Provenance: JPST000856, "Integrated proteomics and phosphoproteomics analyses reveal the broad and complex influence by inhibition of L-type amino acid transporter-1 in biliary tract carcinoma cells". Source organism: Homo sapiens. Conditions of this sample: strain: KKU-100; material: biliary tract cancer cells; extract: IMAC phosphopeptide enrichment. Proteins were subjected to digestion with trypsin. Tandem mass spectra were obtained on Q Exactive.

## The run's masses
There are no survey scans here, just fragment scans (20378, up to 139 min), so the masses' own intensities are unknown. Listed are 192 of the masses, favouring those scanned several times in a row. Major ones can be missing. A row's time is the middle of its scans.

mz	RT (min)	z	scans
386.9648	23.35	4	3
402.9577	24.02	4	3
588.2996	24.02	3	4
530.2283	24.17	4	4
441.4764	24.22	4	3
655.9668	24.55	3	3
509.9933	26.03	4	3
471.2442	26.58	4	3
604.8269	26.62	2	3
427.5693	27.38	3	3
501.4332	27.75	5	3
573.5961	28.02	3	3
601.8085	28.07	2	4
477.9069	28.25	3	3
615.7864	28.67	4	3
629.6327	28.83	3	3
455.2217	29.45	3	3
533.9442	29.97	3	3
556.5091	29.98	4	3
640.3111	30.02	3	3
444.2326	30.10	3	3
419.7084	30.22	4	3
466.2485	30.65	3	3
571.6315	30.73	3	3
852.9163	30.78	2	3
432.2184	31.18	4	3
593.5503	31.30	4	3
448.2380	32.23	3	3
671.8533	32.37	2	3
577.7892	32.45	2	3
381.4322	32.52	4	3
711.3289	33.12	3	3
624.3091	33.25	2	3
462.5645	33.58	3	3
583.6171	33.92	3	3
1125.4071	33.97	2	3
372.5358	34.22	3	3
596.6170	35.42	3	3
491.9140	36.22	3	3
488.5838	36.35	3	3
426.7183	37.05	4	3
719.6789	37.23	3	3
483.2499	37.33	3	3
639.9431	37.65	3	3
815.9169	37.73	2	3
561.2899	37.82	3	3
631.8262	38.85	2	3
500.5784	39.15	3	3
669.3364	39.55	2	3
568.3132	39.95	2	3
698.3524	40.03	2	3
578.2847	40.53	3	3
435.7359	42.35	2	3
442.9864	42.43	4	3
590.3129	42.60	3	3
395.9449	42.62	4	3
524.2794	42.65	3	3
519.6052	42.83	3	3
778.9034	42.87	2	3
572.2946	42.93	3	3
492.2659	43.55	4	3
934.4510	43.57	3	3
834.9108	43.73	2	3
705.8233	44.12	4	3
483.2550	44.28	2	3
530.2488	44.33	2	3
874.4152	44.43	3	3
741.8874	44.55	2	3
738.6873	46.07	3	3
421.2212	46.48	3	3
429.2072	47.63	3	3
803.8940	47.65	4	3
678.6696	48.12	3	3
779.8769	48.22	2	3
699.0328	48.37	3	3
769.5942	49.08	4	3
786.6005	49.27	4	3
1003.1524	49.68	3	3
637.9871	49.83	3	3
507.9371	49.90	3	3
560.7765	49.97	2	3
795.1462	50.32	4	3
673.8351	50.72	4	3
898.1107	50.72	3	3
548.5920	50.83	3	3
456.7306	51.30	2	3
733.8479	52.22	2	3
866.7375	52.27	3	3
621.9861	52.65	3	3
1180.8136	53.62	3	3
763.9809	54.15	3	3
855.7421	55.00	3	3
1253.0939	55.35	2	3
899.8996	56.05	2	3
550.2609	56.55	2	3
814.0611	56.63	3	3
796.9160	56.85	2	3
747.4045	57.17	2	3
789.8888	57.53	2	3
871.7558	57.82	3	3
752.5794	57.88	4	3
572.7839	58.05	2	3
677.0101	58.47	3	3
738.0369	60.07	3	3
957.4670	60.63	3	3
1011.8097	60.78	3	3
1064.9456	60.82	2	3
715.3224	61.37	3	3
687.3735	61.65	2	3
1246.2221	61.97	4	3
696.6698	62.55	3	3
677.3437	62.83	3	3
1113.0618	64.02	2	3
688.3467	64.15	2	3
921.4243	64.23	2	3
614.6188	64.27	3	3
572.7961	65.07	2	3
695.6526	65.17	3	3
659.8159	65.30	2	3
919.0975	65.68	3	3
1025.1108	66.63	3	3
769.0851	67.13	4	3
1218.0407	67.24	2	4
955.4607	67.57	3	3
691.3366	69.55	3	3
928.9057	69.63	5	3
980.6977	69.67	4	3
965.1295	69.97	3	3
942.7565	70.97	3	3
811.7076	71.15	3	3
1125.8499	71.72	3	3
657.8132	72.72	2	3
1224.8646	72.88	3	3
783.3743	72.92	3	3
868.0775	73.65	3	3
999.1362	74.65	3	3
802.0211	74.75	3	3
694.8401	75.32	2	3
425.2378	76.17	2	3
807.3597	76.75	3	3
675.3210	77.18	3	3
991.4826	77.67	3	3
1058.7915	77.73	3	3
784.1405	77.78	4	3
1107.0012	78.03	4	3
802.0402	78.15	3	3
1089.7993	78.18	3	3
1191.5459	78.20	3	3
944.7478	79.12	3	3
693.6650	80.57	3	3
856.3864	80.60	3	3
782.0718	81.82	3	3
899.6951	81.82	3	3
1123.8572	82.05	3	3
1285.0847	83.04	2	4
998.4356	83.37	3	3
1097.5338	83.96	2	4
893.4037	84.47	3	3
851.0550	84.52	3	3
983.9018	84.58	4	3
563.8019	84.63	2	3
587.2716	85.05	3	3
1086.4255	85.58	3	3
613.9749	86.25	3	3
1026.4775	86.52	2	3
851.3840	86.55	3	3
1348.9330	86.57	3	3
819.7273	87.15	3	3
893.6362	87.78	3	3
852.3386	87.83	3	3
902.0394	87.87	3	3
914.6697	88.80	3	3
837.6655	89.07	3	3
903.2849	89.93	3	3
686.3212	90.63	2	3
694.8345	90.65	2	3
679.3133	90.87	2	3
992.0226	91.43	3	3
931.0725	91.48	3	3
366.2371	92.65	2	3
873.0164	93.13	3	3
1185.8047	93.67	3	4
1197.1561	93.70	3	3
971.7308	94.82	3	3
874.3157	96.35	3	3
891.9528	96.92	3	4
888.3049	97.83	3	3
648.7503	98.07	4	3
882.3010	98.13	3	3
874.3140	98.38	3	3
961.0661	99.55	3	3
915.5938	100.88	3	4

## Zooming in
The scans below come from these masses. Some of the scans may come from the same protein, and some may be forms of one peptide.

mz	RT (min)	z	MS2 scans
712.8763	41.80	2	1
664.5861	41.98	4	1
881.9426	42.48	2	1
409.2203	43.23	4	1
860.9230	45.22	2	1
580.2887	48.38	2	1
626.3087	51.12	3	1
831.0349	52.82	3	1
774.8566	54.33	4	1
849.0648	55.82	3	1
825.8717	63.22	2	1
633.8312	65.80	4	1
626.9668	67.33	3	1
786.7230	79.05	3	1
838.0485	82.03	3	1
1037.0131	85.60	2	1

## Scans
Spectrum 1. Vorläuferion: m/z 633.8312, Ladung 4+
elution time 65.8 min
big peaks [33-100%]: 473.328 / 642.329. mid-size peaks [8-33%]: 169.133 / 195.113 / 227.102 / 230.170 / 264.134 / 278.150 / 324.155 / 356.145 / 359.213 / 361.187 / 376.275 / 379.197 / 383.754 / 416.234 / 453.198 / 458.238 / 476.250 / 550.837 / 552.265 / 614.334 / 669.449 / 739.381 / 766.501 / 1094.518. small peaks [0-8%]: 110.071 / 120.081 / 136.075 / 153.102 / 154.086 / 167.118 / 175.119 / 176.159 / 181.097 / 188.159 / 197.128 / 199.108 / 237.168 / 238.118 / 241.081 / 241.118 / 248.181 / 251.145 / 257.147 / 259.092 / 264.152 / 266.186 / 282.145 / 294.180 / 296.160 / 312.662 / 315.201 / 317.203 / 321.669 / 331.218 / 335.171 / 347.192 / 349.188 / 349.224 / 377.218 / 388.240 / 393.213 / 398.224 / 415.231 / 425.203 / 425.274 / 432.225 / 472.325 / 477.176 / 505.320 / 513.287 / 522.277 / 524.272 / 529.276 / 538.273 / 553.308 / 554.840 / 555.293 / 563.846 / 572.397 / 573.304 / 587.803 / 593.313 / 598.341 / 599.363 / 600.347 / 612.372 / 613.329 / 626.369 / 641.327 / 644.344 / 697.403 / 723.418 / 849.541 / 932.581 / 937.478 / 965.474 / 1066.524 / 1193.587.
Explained peaks: 376.275 [y1], 473.328 [y2], 237.168 [y2^2], 572.397 [y3], 669.449 [y4], 766.501 [y5], 383.754 [y5^2], 359.213 [b1], 416.234 [b2], 513.287 [b3], 642.329 [b4], 739.381 [b5], 965.474 [b7], 1094.518 [b8], 1193.587 [b9], 849.541 [y6-H3PO4], 425.274 [y6-H3PO4^2], 613.329 [y9-NH3^2], 937.478 [y15-NH3^2], 398.224 [b2-H2O], 331.218 [a1], 388.240 [a2], 614.334 [a4], 1066.524 [a8], 167.118 [PP-CO internal], 169.133 [VP-CO internal], 181.097 [PT-H2O internal], 195.113 [PP internal], 197.128 [VP internal], 199.108 [PT internal], 227.102 [PE internal], 241.081 [EE-H2O internal], 259.092 [EE internal], 278.150 [PPT-H2O internal], 294.180 [VPP internal], 296.160 [PPT internal], 324.155 [PEP internal], 356.145 [PEE internal], 393.213 [PPPT internal], 453.198 [EPPE internal], 477.176 [PPTT(ph) internal], 552.265 [PPEEV internal], 230.170 [whole tag]
Putative peptide: (tmt)-EGPEPPEEVPPPTT(ph)PPVPK(tmt), 95%
Source protein: Protein PRRC2A (PRRC2A, P48634)

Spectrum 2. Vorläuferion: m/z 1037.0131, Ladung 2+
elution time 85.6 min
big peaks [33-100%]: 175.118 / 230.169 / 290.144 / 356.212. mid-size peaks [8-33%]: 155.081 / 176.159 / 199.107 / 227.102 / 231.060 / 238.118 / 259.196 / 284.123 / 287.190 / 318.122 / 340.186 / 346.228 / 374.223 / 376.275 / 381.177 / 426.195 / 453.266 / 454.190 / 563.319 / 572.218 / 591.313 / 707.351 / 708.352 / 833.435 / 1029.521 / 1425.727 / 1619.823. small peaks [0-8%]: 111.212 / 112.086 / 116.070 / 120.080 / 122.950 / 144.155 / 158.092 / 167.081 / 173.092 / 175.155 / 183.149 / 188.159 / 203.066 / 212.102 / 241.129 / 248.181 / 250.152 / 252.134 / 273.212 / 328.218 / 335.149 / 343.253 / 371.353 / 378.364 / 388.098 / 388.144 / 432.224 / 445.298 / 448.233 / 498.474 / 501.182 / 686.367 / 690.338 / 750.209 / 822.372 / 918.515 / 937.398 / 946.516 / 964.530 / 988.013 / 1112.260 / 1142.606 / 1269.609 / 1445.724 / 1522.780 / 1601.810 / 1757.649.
Explained peaks: 175.118 [y1], 290.144 [y2], 690.338 [y6], 1029.521 [y9], 1142.606 [y10], 1425.727 [y13], 1522.780 [y14], 1619.823 [y15], 287.190 [b1], 454.190 [b2], 158.092 [y1-NH3], 388.144 [y3-NH3], 1601.810 [y15-H2O], 356.212 [b2-H3PO4], 453.266 [b3-H3PO4], 833.435 [b7-H3PO4], 946.516 [b8-H3PO4], 259.196 [a1], 426.195 [a2], 988.013 [precursor-H3PO4^2], 155.081 [PG internal], 173.092 [TA internal], 199.107 [PE-CO internal], 203.066 [DD-CO internal], 227.102 [PE internal], 231.060 [DD internal], 252.134 [PPG internal], 284.123 [GPE internal], 340.186 [PEL internal], 381.177 [PGPE internal], 591.313 [PPGPEL internal], 112.086 [immonium R-NH3], 230.169 [whole tag]
Putative peptide: (tmt)-GS(ph)PPGPELPIETALDDR, 99%
Source protein: Partitioning defective 3 homolog (PARD3, Q8TEW0)

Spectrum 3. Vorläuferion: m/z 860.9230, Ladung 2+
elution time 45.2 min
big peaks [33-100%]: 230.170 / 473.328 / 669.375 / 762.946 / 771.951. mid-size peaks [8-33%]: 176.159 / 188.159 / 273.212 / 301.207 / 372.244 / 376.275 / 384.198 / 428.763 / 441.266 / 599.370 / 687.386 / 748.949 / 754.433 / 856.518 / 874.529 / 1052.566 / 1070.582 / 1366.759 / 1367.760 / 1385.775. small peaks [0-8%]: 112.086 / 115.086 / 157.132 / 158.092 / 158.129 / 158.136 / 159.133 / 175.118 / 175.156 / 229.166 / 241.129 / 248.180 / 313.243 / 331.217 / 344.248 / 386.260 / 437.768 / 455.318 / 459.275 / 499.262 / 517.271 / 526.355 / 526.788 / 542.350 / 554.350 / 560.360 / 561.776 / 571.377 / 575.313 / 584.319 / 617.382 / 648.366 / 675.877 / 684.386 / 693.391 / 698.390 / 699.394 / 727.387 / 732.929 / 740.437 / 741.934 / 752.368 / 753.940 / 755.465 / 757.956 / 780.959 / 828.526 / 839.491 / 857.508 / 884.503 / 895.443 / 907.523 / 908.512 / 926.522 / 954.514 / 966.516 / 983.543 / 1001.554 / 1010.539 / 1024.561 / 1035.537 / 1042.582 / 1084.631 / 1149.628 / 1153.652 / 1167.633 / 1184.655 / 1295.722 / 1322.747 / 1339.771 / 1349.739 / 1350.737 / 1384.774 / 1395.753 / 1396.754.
Explained peaks: 376.275 [y1], 473.328 [y2], 301.207 [b1], 372.244 [b2], 455.318 [y2-H2O], 542.350 [y3-H3PO4], 599.370 [y4-H3PO4], 755.465 [y5-H3PO4], 856.518 [y6-H3PO4], 428.763 [y6-H3PO4^2], 1084.631 [y8-H3PO4], 441.266 [b3-H3PO4], 554.350 [b4-H3PO4], 669.375 [b5-H3PO4], 926.522 [b7-H3PO4], 983.543 [b8-H3PO4], 273.212 [a1], 344.248 [a2], 112.086 [immonium R-NH3], 230.170 [whole tag]
Putative peptide: (tmt)-AAS(ph)LDTRGS(ph)PK(tmt), 95%
Source protein: Voltage-dependent calcium channel beta subunit-associated regulatory protein (CBARP, Q8N350)

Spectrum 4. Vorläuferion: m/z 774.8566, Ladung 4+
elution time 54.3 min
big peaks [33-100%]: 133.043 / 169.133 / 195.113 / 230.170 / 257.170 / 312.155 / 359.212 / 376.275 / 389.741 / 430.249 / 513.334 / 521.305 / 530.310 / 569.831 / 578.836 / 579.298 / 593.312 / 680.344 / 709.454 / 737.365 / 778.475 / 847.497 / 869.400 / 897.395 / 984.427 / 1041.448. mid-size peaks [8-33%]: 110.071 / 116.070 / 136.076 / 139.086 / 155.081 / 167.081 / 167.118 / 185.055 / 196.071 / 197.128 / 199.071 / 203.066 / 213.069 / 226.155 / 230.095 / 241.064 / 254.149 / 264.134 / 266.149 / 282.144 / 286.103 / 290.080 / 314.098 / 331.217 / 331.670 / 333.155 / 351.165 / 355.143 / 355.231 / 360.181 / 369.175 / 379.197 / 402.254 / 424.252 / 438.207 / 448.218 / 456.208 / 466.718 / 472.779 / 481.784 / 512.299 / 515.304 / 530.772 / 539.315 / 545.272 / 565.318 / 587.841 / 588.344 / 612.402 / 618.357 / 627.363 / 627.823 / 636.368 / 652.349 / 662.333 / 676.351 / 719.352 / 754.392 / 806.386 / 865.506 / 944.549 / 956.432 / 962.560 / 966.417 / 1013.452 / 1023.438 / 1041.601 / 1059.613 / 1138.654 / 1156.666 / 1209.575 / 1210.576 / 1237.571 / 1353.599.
Explained peaks: none made
Putative peptide: none found

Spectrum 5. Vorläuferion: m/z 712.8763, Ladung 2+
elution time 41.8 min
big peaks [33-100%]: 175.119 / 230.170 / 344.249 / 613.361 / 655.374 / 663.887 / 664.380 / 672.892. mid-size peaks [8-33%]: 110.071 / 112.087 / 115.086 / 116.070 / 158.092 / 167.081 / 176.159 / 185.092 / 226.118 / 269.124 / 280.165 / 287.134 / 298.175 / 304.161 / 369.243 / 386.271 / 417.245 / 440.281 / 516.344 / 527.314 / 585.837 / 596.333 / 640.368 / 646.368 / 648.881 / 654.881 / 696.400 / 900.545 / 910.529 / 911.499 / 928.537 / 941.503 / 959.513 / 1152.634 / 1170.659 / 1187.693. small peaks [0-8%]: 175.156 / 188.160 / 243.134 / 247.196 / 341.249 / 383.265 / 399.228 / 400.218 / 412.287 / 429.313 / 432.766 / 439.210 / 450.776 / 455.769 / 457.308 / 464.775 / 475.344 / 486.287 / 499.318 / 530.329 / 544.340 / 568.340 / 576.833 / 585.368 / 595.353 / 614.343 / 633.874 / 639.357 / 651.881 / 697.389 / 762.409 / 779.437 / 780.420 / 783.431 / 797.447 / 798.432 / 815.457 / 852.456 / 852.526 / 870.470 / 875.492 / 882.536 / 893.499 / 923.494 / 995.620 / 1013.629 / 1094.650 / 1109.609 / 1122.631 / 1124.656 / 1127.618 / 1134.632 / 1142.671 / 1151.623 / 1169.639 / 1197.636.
Explained peaks: 175.119 [y1], 304.161 [y2], 417.245 [y3], 530.329 [y4], 386.271 [b1], 457.308 [b2], 544.340 [b3], 158.092 [y1-NH3], 287.134 [y2-NH3], 400.218 [y3-NH3], 696.400 [y6-H2O], 697.389 [y6-NH3], 783.431 [y7-H3PO4], 870.470 [y8-H3PO4], 941.503 [y9-H3PO4], 440.281 [b2-NH3], 527.314 [b3-NH3], 613.361 [b4-H3PO4], 797.447 [b6-H3PO4], 439.210 [b6-H2O^2], 910.529 [b7-H3PO4], 455.769 [b7-H3PO4^2], 576.833 [b9-H3PO4^2], 429.313 [a2], 516.344 [a3], 663.887 [precursor-H3PO4^2], 280.165 [PSL-H2O internal], 298.175 [PSL internal], 112.087 [immonium R-NH3], 230.170 [whole tag]
Putative peptide: (tmt)-RASS(ph)PSLIER, 55%; (tmt)-RASSPS(ph)LIER, 45%
Positional isomers that this scan does not fully resolve.
Source protein: Uncharacterized protein C1orf226 (C1orf226, A1L170)

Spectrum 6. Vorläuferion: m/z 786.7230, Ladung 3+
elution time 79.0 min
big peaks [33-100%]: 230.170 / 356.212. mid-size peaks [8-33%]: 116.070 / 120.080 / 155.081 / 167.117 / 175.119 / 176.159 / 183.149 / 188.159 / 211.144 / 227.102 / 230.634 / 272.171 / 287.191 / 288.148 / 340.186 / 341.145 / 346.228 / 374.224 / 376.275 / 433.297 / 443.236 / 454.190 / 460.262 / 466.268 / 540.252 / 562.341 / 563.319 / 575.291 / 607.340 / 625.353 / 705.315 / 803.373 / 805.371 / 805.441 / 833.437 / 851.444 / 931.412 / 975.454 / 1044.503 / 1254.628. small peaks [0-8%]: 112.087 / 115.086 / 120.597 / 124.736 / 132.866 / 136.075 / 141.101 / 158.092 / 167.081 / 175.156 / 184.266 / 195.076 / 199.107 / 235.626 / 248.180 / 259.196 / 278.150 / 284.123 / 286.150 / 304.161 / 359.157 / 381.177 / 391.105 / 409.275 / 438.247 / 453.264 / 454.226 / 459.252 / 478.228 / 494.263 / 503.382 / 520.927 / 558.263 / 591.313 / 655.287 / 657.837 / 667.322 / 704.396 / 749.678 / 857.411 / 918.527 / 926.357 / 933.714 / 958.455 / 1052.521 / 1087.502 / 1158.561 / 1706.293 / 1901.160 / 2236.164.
Compared with scan 2, the neutral mass is about 285.14 Da heavier. Shared peaks include scan 2's b1, b2 and y1. Moved by the same mass: that scan's y2 to 575.291 (y4 here).
Explained peaks: 175.119 [y1], 304.161 [y2], 460.262 [y3], 230.634 [y3^2], 575.291 [y4], 288.148 [y4^2], 657.837 [y11^2], 287.191 [b1], 454.190 [b2], 705.315 [b5], 931.412 [b7], 1044.503 [b8], 1254.628 [b10], 158.092 [y1-NH3], 286.150 [y2-H2O], 443.236 [y3-NH3], 558.263 [y4-NH3], 857.411 [y7-NH3], 958.455 [y8-NH3], 1087.502 [y9-NH3], 356.212 [b2-H3PO4], 453.264 [b3-H3PO4], 607.340 [b5-H3PO4], 704.396 [b6-H3PO4], 833.437 [b7-H3PO4], 259.196 [a1], 284.123 [GPE internal], 340.186 [PEL internal], 381.177 [PGPE internal], 478.228 [PPGPE internal], 494.263 [PGPEL internal], 591.313 [PPGPEL internal], 625.353 [PIETAL internal], 112.087 [immonium R-NH3], 230.170 [whole tag]
Putative peptide: (tmt)-GS(ph)PPGPELPIETALDDRER, 99%
Source protein: Partitioning defective 3 homolog (PARD3, Q8TEW0)

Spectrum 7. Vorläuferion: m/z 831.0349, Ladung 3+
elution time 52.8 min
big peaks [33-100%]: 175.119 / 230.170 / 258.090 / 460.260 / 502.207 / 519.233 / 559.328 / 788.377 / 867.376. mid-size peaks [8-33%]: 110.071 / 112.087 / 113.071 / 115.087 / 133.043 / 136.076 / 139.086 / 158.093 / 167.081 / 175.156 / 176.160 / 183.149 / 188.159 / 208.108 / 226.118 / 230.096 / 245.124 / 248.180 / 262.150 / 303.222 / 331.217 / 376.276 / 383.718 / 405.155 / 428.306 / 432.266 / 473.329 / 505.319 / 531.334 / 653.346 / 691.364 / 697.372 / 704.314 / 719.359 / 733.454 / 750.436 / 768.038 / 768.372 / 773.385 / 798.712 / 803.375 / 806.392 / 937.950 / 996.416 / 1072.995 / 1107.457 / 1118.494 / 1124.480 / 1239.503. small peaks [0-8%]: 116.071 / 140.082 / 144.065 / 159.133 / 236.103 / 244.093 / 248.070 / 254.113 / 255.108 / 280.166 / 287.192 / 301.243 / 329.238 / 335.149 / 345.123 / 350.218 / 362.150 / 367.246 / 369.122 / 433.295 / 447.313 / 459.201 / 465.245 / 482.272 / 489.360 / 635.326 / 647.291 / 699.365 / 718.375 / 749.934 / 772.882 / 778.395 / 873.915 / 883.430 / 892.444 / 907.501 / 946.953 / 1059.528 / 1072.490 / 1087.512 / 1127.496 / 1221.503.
Explained peaks: 175.119 [y1], 262.150 [y2], 519.233 [y4], 647.291 [y5], 704.314 [y6], 867.376 [y7], 996.416 [y8], 1124.480 [y9], 1239.503 [y10], 803.375 [y13^2], 331.217 [b1], 460.260 [b2], 559.328 [b3], 719.359 [b4], 158.093 [y1-NH3], 245.124 [y2-NH3], 405.155 [y3-NH3], 502.207 [y4-NH3], 1107.457 [y9-NH3], 1221.503 [y10-H2O], 788.377 [b5-H3PO4], 635.326 [b9-H3PO4^2], 873.915 [b13-H3PO4^2], 937.950 [b14-H3PO4^2], 303.222 [a1], 432.266 [a2], 531.334 [a3], 691.364 [a4], 226.118 [QP internal], 230.096 [PC(cam)-CO internal], 244.093 [DQ internal], 248.070 [C(cam)S internal], 258.090 [PC(cam) internal], 345.123 [PC(cam)S internal], 367.246 [PLR internal], 482.272 [PLRD internal], 112.087 [immonium R-NH3], 133.043 [immonium C(cam)], 136.076 [immonium Y], 230.170 [whole tag]
Putative peptide: (tmt)-TEVC(cam)S(ph)PLRDQEYGQPC(cam)SR, 99%
Source protein: PR domain-containing protein 11 (PRDM11, Q9NQV5)

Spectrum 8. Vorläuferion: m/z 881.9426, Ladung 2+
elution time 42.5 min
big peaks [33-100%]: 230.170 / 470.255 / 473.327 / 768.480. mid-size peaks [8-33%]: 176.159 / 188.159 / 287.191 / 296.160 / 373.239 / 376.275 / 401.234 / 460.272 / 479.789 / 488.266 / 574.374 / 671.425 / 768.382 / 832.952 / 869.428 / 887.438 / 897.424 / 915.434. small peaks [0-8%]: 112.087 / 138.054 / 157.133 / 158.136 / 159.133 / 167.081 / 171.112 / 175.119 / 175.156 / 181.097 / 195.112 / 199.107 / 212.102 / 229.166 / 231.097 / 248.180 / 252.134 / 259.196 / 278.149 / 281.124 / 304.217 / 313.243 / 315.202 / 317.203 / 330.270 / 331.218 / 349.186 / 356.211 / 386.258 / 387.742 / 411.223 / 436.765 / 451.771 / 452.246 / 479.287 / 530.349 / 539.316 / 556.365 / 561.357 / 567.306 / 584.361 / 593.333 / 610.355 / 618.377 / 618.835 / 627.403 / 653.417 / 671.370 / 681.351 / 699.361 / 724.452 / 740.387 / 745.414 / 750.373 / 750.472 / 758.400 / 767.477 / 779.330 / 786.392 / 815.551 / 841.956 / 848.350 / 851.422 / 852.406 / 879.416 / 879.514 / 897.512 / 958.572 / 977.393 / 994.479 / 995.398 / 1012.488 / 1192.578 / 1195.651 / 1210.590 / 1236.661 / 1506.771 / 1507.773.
Explained peaks: 376.275 [y1], 473.327 [y2], 574.374 [y3], 671.425 [y4], 768.480 [y5], 1195.651 [y9], 287.191 [b1], 401.234 [b2], 779.330 [b5], 995.398 [b7], 556.365 [y3-H2O], 653.417 [y4-H2O], 750.472 [y5-H2O], 879.514 [y6-H2O], 470.255 [b3-H3PO4], 567.306 [b4-H3PO4], 681.351 [b5-H3PO4], 768.382 [b6-H3PO4], 848.350 [b6-H2O], 897.424 [b7-H3PO4], 977.393 [b7-H2O], 994.479 [b8-H3PO4], 1192.578 [b10-H3PO4], 259.196 [a1], 373.239 [a2], 832.952 [precursor-H3PO4^2], 171.112 [PT-CO internal], 181.097 [PT-H2O internal], 195.112 [PP internal], 199.107 [PT internal], 212.102 [PN internal], 278.149 [PPT-H2O internal], 296.160 [PPT internal], 230.170 [whole tag]
Putative peptide: (tmt)-GNS(ph)PNSEPPTPK(tmt), 95%
Source protein: Protein PRRC2A (PRRC2A, P48634)

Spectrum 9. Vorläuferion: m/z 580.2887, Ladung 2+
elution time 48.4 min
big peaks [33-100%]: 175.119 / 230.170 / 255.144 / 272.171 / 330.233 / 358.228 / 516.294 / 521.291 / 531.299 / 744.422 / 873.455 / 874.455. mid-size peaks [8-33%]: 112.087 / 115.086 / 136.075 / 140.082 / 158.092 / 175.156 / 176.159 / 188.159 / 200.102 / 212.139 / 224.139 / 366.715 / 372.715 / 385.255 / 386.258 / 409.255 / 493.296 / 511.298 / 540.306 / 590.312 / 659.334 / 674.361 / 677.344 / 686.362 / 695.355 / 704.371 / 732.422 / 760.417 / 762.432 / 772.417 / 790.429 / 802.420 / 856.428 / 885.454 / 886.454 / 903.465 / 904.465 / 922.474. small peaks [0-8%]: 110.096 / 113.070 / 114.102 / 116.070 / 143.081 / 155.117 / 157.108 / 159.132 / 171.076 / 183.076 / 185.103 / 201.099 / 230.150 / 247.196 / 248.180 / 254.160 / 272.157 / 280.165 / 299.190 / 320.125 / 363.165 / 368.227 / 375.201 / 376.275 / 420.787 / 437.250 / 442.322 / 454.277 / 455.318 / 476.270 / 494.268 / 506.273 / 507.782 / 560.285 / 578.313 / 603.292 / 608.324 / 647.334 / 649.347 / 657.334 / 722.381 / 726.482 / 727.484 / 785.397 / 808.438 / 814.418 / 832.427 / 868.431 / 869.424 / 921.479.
Explained peaks: 175.119 [y1], 272.171 [y2], 385.255 [y3], 358.228 [b1], 521.291 [b2], 608.324 [b3], 157.108 [y1-H2O], 158.092 [y1-NH3], 254.160 [y2-H2O], 255.144 [y2-NH3], 368.227 [y3-NH3], 454.277 [y4-H3PO4], 704.371 [y6-H3PO4], 590.312 [b3-H2O], 677.344 [b4-H3PO4], 790.429 [b5-H3PO4], 330.233 [a1], 493.296 [a2], 531.299 [precursor-H3PO4^2], 112.087 [immonium R-NH3], 136.075 [immonium Y], 230.170 [whole tag]
Putative peptide: (tmt)-QYSS(ph)LPR, 98%
Source protein: Partitioning defective 3 homolog (PARD3, Q8TEW0)

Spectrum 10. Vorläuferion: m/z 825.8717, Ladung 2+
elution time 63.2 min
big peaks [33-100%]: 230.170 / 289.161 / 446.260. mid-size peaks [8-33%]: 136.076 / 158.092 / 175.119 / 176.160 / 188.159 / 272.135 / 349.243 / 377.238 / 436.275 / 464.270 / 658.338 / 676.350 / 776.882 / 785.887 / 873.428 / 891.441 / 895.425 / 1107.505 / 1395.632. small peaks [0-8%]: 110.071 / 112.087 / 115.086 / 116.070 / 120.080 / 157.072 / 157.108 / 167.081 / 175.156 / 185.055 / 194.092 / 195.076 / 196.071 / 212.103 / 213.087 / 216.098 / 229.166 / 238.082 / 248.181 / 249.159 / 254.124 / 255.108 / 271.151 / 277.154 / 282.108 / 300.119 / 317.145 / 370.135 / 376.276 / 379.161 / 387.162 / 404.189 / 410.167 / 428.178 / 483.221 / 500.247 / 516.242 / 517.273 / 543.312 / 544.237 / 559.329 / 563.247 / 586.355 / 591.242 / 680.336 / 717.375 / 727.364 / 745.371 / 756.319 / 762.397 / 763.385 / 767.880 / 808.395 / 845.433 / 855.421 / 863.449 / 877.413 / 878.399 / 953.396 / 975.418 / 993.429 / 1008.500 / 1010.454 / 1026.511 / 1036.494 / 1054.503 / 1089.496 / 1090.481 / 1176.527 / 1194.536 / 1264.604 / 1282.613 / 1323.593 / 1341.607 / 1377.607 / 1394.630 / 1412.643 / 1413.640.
Explained peaks: 175.119 [y1], 289.161 [y2], 404.189 [y3], 517.273 [y4], 680.336 [y5], 808.395 [y6], 895.425 [y7], 1010.454 [y8], 1107.505 [y9], 377.238 [b1], 544.237 [b2], 756.319 [b4], 157.108 [y1-H2O], 158.092 [y1-NH3], 271.151 [y2-H2O], 272.135 [y2-NH3], 387.162 [y3-NH3], 500.247 [y4-NH3], 877.413 [y7-H2O], 878.399 [y7-NH3], 993.429 [y8-NH3], 1089.496 [y9-H2O], 1090.481 [y9-NH3], 1176.527 [y10-H3PO4], 446.260 [b2-H3PO4], 543.312 [b3-H3PO4], 658.338 [b4-H3PO4], 745.371 [b5-H3PO4], 873.428 [b6-H3PO4], 953.396 [b6-H2O], 1036.494 [b7-H3PO4], 1264.604 [b9-H3PO4], 349.243 [a1], 516.242 [a2], 776.882 [precursor-H3PO4^2], 213.087 [PD internal], 216.098 [SQ internal], 249.159 [YI-CO internal], 277.154 [YI internal], 282.108 [PDS-H2O internal], 300.119 [PDS internal], 379.161 [SQY internal], 428.178 [PDSQ internal], 591.242 [PDSQY internal], 112.087 [immonium R-NH3], 120.080 [immonium F], 136.076 [immonium Y], 230.170 [whole tag]
Putative peptide: (tmt)-FS(ph)PDSQYIDNR, 99%
Source protein: Partitioning defective 3 homolog (PARD3, Q8TEW0)

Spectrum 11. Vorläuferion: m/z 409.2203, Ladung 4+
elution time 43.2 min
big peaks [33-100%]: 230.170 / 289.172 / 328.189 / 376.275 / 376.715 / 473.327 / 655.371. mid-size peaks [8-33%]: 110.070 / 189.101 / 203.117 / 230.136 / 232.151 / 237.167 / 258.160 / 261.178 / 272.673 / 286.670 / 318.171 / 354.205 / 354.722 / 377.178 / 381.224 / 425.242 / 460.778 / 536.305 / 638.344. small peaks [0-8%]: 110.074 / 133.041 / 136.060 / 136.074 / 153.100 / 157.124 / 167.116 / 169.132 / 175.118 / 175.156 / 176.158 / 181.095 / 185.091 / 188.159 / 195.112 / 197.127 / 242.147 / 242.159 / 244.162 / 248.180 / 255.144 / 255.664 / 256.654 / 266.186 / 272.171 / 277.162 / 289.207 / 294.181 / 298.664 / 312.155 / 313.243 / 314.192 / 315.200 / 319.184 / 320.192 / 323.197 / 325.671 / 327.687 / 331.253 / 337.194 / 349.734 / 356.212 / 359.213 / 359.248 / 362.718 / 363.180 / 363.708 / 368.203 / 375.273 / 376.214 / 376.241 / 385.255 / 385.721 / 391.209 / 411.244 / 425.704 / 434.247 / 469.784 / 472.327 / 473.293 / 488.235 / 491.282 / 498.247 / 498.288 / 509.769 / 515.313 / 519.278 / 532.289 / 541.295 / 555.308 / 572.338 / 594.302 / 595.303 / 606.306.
Explained peaks: 376.275 [y1], 473.327 [y2], 237.167 [y2^2], 359.213 [b1], 515.313 [b2], 258.160 [b2^2], 572.338 [b3], 286.670 [b3^2], 377.178 [b4^2], 425.704 [b5^2], 359.248 [y1-NH3], 498.288 [b2-NH3], 555.308 [b3-NH3], 655.371 [b4-H3PO4], 328.189 [b4-H3PO4^2], 376.715 [b5-H3PO4^2], 425.242 [b6-H3PO4^2], 532.289 [b8-H3PO4^2], 167.116 [PP-CO internal], 169.132 [PV-CO internal], 195.112 [PP internal], 197.127 [PV internal], 294.181 [PPV internal], 312.155 [PVD internal], 230.170 [whole tag]
Putative peptide: (tmt)-ERGT(ph)PPVDPK(tmt), 90%
Source protein: Protein PRRC2A (PRRC2A, P48634)

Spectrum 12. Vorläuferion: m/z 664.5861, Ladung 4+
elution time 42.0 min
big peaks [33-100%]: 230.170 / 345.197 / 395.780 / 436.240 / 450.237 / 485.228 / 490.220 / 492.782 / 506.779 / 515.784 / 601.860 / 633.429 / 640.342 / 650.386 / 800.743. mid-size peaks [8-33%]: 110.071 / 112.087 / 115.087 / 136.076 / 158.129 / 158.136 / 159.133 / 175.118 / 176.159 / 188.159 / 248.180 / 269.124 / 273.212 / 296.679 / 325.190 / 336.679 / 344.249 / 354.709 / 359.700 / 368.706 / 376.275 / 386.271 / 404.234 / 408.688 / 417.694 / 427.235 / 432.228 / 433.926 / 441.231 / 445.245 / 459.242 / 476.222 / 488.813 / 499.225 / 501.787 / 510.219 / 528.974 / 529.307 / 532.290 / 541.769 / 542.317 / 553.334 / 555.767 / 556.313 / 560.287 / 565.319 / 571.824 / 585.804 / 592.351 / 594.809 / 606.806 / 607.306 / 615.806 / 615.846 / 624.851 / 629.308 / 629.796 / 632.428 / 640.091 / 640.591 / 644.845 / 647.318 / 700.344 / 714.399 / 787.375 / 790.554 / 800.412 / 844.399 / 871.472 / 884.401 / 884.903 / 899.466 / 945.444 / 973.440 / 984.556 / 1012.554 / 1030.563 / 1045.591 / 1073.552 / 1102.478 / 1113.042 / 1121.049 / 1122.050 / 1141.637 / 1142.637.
Explained peaks: 376.275 [y1], 790.554 [y3], 395.780 [y3^2], 488.813 [y5^2], 553.334 [y6^2], 601.860 [y7^2], 650.386 [y8^2], 433.926 [y8^3], 528.974 [y10^3], 345.197 [b1], 432.228 [b2], 560.287 [b3], 647.318 [b4], 629.308 [b4-H2O], 700.344 [b5-H2O], 787.375 [b6-H3PO4], 844.399 [b7-H3PO4], 973.440 [b8-H3PO4], 1102.478 [b9-H3PO4], 629.796 [b10-H3PO4^2], 884.401 [b15-H3PO4^2], 404.234 [a2], 532.290 [a3], 640.091 [precursor-H3PO4^4], 510.219 [PPEAD internal], 112.087 [immonium R-NH3], 230.170 [whole tag], 529.307 [y10^3 M+1], 640.342 [precursor-H3PO4^4 M+1], 640.591 [precursor-H3PO4^4 M+2], 884.903 [b15-H3PO4^2 M+1]
Putative peptide: (tmt)-DSQSAS(ph)GEERPPEADGK(tmt)K(tmt), 90%; (tmt)-DSQS(ph)ASGEERPPEADGK(tmt)K(tmt), 10%
Positional isomers that this scan does not fully resolve.
Source protein: Protein PRRC2A (PRRC2A, P48634)

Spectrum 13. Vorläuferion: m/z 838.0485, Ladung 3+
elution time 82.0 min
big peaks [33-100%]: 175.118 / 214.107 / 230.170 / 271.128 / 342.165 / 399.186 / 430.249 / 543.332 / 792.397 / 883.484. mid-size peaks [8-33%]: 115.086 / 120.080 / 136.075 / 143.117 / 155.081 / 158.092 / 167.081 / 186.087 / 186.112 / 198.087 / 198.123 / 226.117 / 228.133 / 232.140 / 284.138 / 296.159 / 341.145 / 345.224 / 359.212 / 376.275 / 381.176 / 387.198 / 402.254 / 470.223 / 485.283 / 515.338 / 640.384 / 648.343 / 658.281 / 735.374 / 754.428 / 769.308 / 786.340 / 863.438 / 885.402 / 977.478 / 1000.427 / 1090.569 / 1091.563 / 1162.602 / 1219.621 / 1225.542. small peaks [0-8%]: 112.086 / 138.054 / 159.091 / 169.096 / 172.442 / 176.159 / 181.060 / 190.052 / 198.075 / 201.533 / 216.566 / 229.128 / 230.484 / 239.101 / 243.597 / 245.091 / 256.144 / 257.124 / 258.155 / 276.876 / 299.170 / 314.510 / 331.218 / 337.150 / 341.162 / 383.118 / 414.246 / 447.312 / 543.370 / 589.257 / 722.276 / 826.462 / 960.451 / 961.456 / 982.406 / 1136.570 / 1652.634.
Explained peaks: 175.118 [y1], 359.212 [b1], 430.249 [b2], 543.332 [b3], 640.384 [b4], 826.462 [b5], 883.484 [b6], 158.092 [y1-NH3], 258.155 [y2-CH4SO], 387.198 [y3-CH4SO], 589.257 [y5-CH4SO], 722.276 [y6-H3PO4], 331.218 [a1], 402.254 [a2], 515.338 [a3], 341.145 [PQD internal], 341.162 [PWG internal], 112.086 [immonium R-NH3], 159.091 [immonium W], 230.170 [whole tag]
Putative peptide: (tmt)-EALPWGLEPQDVQS(ph)SDEM(ox)R, 45%; (tmt)-EALPWGLEPQDVQSS(ph)DEM(ox)R, 30%; anything else, 25%
Positional isomers that this scan does not fully resolve.
Source protein: Zinc finger protein 768 (ZNF768, Q9H5H4), if the peptide is right

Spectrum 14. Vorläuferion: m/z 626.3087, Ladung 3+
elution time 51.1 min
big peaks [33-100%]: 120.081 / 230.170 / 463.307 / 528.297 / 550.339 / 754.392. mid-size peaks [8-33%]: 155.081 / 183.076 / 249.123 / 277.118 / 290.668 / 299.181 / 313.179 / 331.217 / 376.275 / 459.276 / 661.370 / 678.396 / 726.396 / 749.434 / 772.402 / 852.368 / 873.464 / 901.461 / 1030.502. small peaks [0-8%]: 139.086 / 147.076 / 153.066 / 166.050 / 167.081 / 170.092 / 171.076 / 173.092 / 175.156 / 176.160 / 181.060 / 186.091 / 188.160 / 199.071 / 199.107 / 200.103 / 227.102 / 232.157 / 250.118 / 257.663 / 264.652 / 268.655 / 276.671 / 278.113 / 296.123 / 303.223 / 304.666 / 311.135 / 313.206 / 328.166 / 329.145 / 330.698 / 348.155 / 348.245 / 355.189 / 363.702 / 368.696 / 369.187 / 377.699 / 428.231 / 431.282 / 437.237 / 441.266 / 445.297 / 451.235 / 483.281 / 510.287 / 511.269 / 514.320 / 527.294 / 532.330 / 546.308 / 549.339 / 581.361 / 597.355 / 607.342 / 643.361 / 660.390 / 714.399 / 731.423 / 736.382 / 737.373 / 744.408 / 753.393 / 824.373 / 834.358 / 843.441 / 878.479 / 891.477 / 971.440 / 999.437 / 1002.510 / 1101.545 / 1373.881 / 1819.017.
Explained peaks: 376.275 [y1], 463.307 [y2], 232.157 [y2^2], 550.339 [y3], 678.396 [y4], 749.434 [y5], 878.479 [y6], 331.217 [b1], 459.276 [b2], 852.368 [b5], 999.437 [b6], 445.297 [y2-H2O], 532.330 [y3-H2O], 660.390 [y4-H2O], 661.370 [y4-NH3], 330.698 [y4-H2O^2], 731.423 [y5-H2O], 441.266 [b2-H2O], 528.297 [b3-H3PO4], 754.392 [b5-H3PO4], 834.358 [b5-H2O], 901.461 [b6-H3PO4], 1030.502 [b7-H3PO4], 1101.545 [b8-H3PO4], 303.223 [a1], 431.282 [a2], 824.373 [a5], 971.440 [a6], 199.107 [PE-CO internal], 200.103 [AQ internal], 227.102 [PE internal], 249.123 [EF-CO internal], 277.118 [EF internal], 311.135 [EAQ-H2O internal], 329.145 [EAQ internal], 348.155 [FEA internal], 120.081 [immonium F], 230.170 [whole tag]
Putative peptide: (tmt)-TQS(ph)PEFEAQSSK(tmt), 99%
Source protein: Zinc finger protein 768 (ZNF768, Q9H5H4)

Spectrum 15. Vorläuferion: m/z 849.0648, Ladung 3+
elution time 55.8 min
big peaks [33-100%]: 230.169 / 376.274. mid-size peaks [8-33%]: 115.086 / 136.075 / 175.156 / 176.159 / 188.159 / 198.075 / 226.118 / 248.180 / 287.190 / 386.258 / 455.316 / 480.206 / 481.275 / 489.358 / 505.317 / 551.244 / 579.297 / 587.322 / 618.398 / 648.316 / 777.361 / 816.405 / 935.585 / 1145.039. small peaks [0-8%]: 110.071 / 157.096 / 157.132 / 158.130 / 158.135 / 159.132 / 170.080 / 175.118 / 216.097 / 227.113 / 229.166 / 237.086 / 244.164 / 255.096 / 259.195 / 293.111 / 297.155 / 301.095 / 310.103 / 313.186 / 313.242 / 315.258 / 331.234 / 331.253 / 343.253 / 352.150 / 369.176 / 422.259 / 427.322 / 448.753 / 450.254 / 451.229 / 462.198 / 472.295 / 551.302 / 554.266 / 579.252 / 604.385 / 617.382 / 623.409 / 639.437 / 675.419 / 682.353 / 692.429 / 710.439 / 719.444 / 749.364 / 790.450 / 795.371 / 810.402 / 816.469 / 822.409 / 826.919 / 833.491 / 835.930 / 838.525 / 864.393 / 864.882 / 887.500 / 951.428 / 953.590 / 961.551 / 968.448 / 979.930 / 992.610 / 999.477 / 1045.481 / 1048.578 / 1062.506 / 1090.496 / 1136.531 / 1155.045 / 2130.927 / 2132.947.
Explained peaks: 376.274 [y1], 489.358 [y2], 618.398 [y3], 719.444 [y4], 833.491 [y5], 961.551 [y6], 481.275 [y6^2], 1048.578 [y7], 287.190 [b1], 450.254 [b2], 579.297 [b3], 795.371 [b5], 816.469 [y5-NH3], 826.919 [y12-H3PO4^2], 999.477 [y15-H3PO4^2], 648.316 [b4-H2O], 777.361 [b5-H2O], 864.393 [b6-H3PO4], 951.428 [b7-H3PO4], 554.266 [b8-H3PO4^2], 864.882 [b13-H3PO4^2], 979.930 [b15-H3PO4^2], 259.195 [a1], 422.259 [a2], 551.302 [a3], 816.405 [precursor-H3PO4^3], 136.075 [immonium Y], 230.169 [whole tag]
Putative peptide: (tmt)-GYESES(ph)SRYESQNTELK(tmt), 50%; (tmt)-GYESESS(ph)RYESQNTELK(tmt), 30%; (tmt)-GYES(ph)ESSRYESQNTELK(tmt), 20%
Positional isomers that this scan does not fully resolve.
Source protein: Zinc finger protein 768 (ZNF768, Q9H5H4)

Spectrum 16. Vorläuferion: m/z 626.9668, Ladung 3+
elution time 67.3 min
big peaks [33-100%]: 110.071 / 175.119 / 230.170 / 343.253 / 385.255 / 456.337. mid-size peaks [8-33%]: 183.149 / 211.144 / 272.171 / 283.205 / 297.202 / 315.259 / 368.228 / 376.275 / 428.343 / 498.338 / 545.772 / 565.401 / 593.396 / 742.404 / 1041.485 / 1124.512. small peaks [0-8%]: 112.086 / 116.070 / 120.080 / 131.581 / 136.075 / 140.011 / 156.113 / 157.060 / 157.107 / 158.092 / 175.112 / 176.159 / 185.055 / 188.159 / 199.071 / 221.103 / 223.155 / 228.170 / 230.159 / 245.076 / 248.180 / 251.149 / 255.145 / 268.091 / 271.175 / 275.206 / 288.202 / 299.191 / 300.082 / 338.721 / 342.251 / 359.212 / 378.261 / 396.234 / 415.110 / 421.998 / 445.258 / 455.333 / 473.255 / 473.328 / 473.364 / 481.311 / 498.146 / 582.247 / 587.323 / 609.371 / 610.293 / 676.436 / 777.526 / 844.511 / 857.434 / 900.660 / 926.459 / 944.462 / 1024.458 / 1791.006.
Explained peaks: 175.119 [y1], 288.202 [y2], 385.255 [y3], 498.338 [y4], 742.404 [y6], 857.434 [y7], 343.253 [b1], 456.337 [b2], 593.396 [b3], 297.202 [b3^2], 157.107 [y1-H2O], 158.092 [y1-NH3], 271.175 [y2-NH3], 368.228 [y3-NH3], 481.311 [y4-NH3], 609.371 [y5-H2O], 926.459 [y8-H3PO4], 1041.485 [y9-H3PO4], 676.436 [b4-CH4SO], 315.259 [a1], 428.343 [a2], 565.401 [a3], 183.149 [IP-CO internal], 211.144 [IP internal], 223.155 [LH-CO internal], 245.076 [DE internal], 251.149 [LH internal], 110.071 [immonium H], 112.086 [immonium R-NH3], 230.170 [whole tag]
Putative peptide: (tmt)-LLHM(ox)DS(ph)DDEIPIR, 99%
Source protein: Centrosome and spindle pole-associated protein 1 (CSPP1, Q1MSJ5)

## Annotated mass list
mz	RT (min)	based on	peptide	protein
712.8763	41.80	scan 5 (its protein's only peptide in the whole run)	(tmt)-RASS(ph)PSLIER (site uncertain)	C1orf226 (rests on one peptide)
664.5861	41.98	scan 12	(tmt)-DSQSAS(ph)GEERPPEADGK(tmt)K(tmt) (site uncertain)	PRRC2A
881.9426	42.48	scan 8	(tmt)-GNS(ph)PNSEPPTPK(tmt)	PRRC2A
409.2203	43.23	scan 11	(tmt)-ERGT(ph)PPVDPK(tmt)	PRRC2A
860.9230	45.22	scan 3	(tmt)-AAS(ph)LDTRGS(ph)PK(tmt)	CBARP
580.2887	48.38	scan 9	(tmt)-QYSS(ph)LPR	PARD3
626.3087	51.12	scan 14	(tmt)-TQS(ph)PEFEAQSSK(tmt)	ZNF768
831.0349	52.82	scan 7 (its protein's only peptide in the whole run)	(tmt)-TEVC(cam)S(ph)PLRDQEYGQPC(cam)SR	PRDM11 (rests on one peptide)
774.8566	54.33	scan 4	unlabelled	-
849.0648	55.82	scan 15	(tmt)-GYESES(ph)SRYESQNTELK(tmt) (site uncertain)	ZNF768
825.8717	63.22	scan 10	(tmt)-FS(ph)PDSQYIDNR	PARD3
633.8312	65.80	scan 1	(tmt)-EGPEPPEEVPPPTT(ph)PPVPK(tmt)	PRRC2A
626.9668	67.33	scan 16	(tmt)-LLHM(ox)DS(ph)DDEIPIR	CSPP1
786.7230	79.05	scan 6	(tmt)-GS(ph)PPGPELPIETALDDRER	PARD3
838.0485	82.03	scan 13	(tmt)-EALPWGLEPQDVQS(ph)SDEM(ox)R (only a guess)	ZNF768, if the peptide is right
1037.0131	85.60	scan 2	(tmt)-GS(ph)PPGPELPIETALDDR	PARD3

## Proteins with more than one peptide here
- Scans 1, 8, 11 and 12: 4 peptides of Protein PRRC2A (PRRC2A, P48634). These scans cover residues 360-389, 597-615 and 779-788 of its 2157 residues.
- Scans 2, 6, 9 and 10: 4 peptides of Partitioning defective 3 homolog (PARD3, Q8TEW0). These scans cover residues 382-392, 694-712 and 1220-1226 of its 1356 residues.
- Scans 14 and 15: 2 peptides of Zinc finger protein 768 (ZNF768, Q9H5H4). These scans cover residues 141-169 of its 540 residues. Scan 13 may belong here too.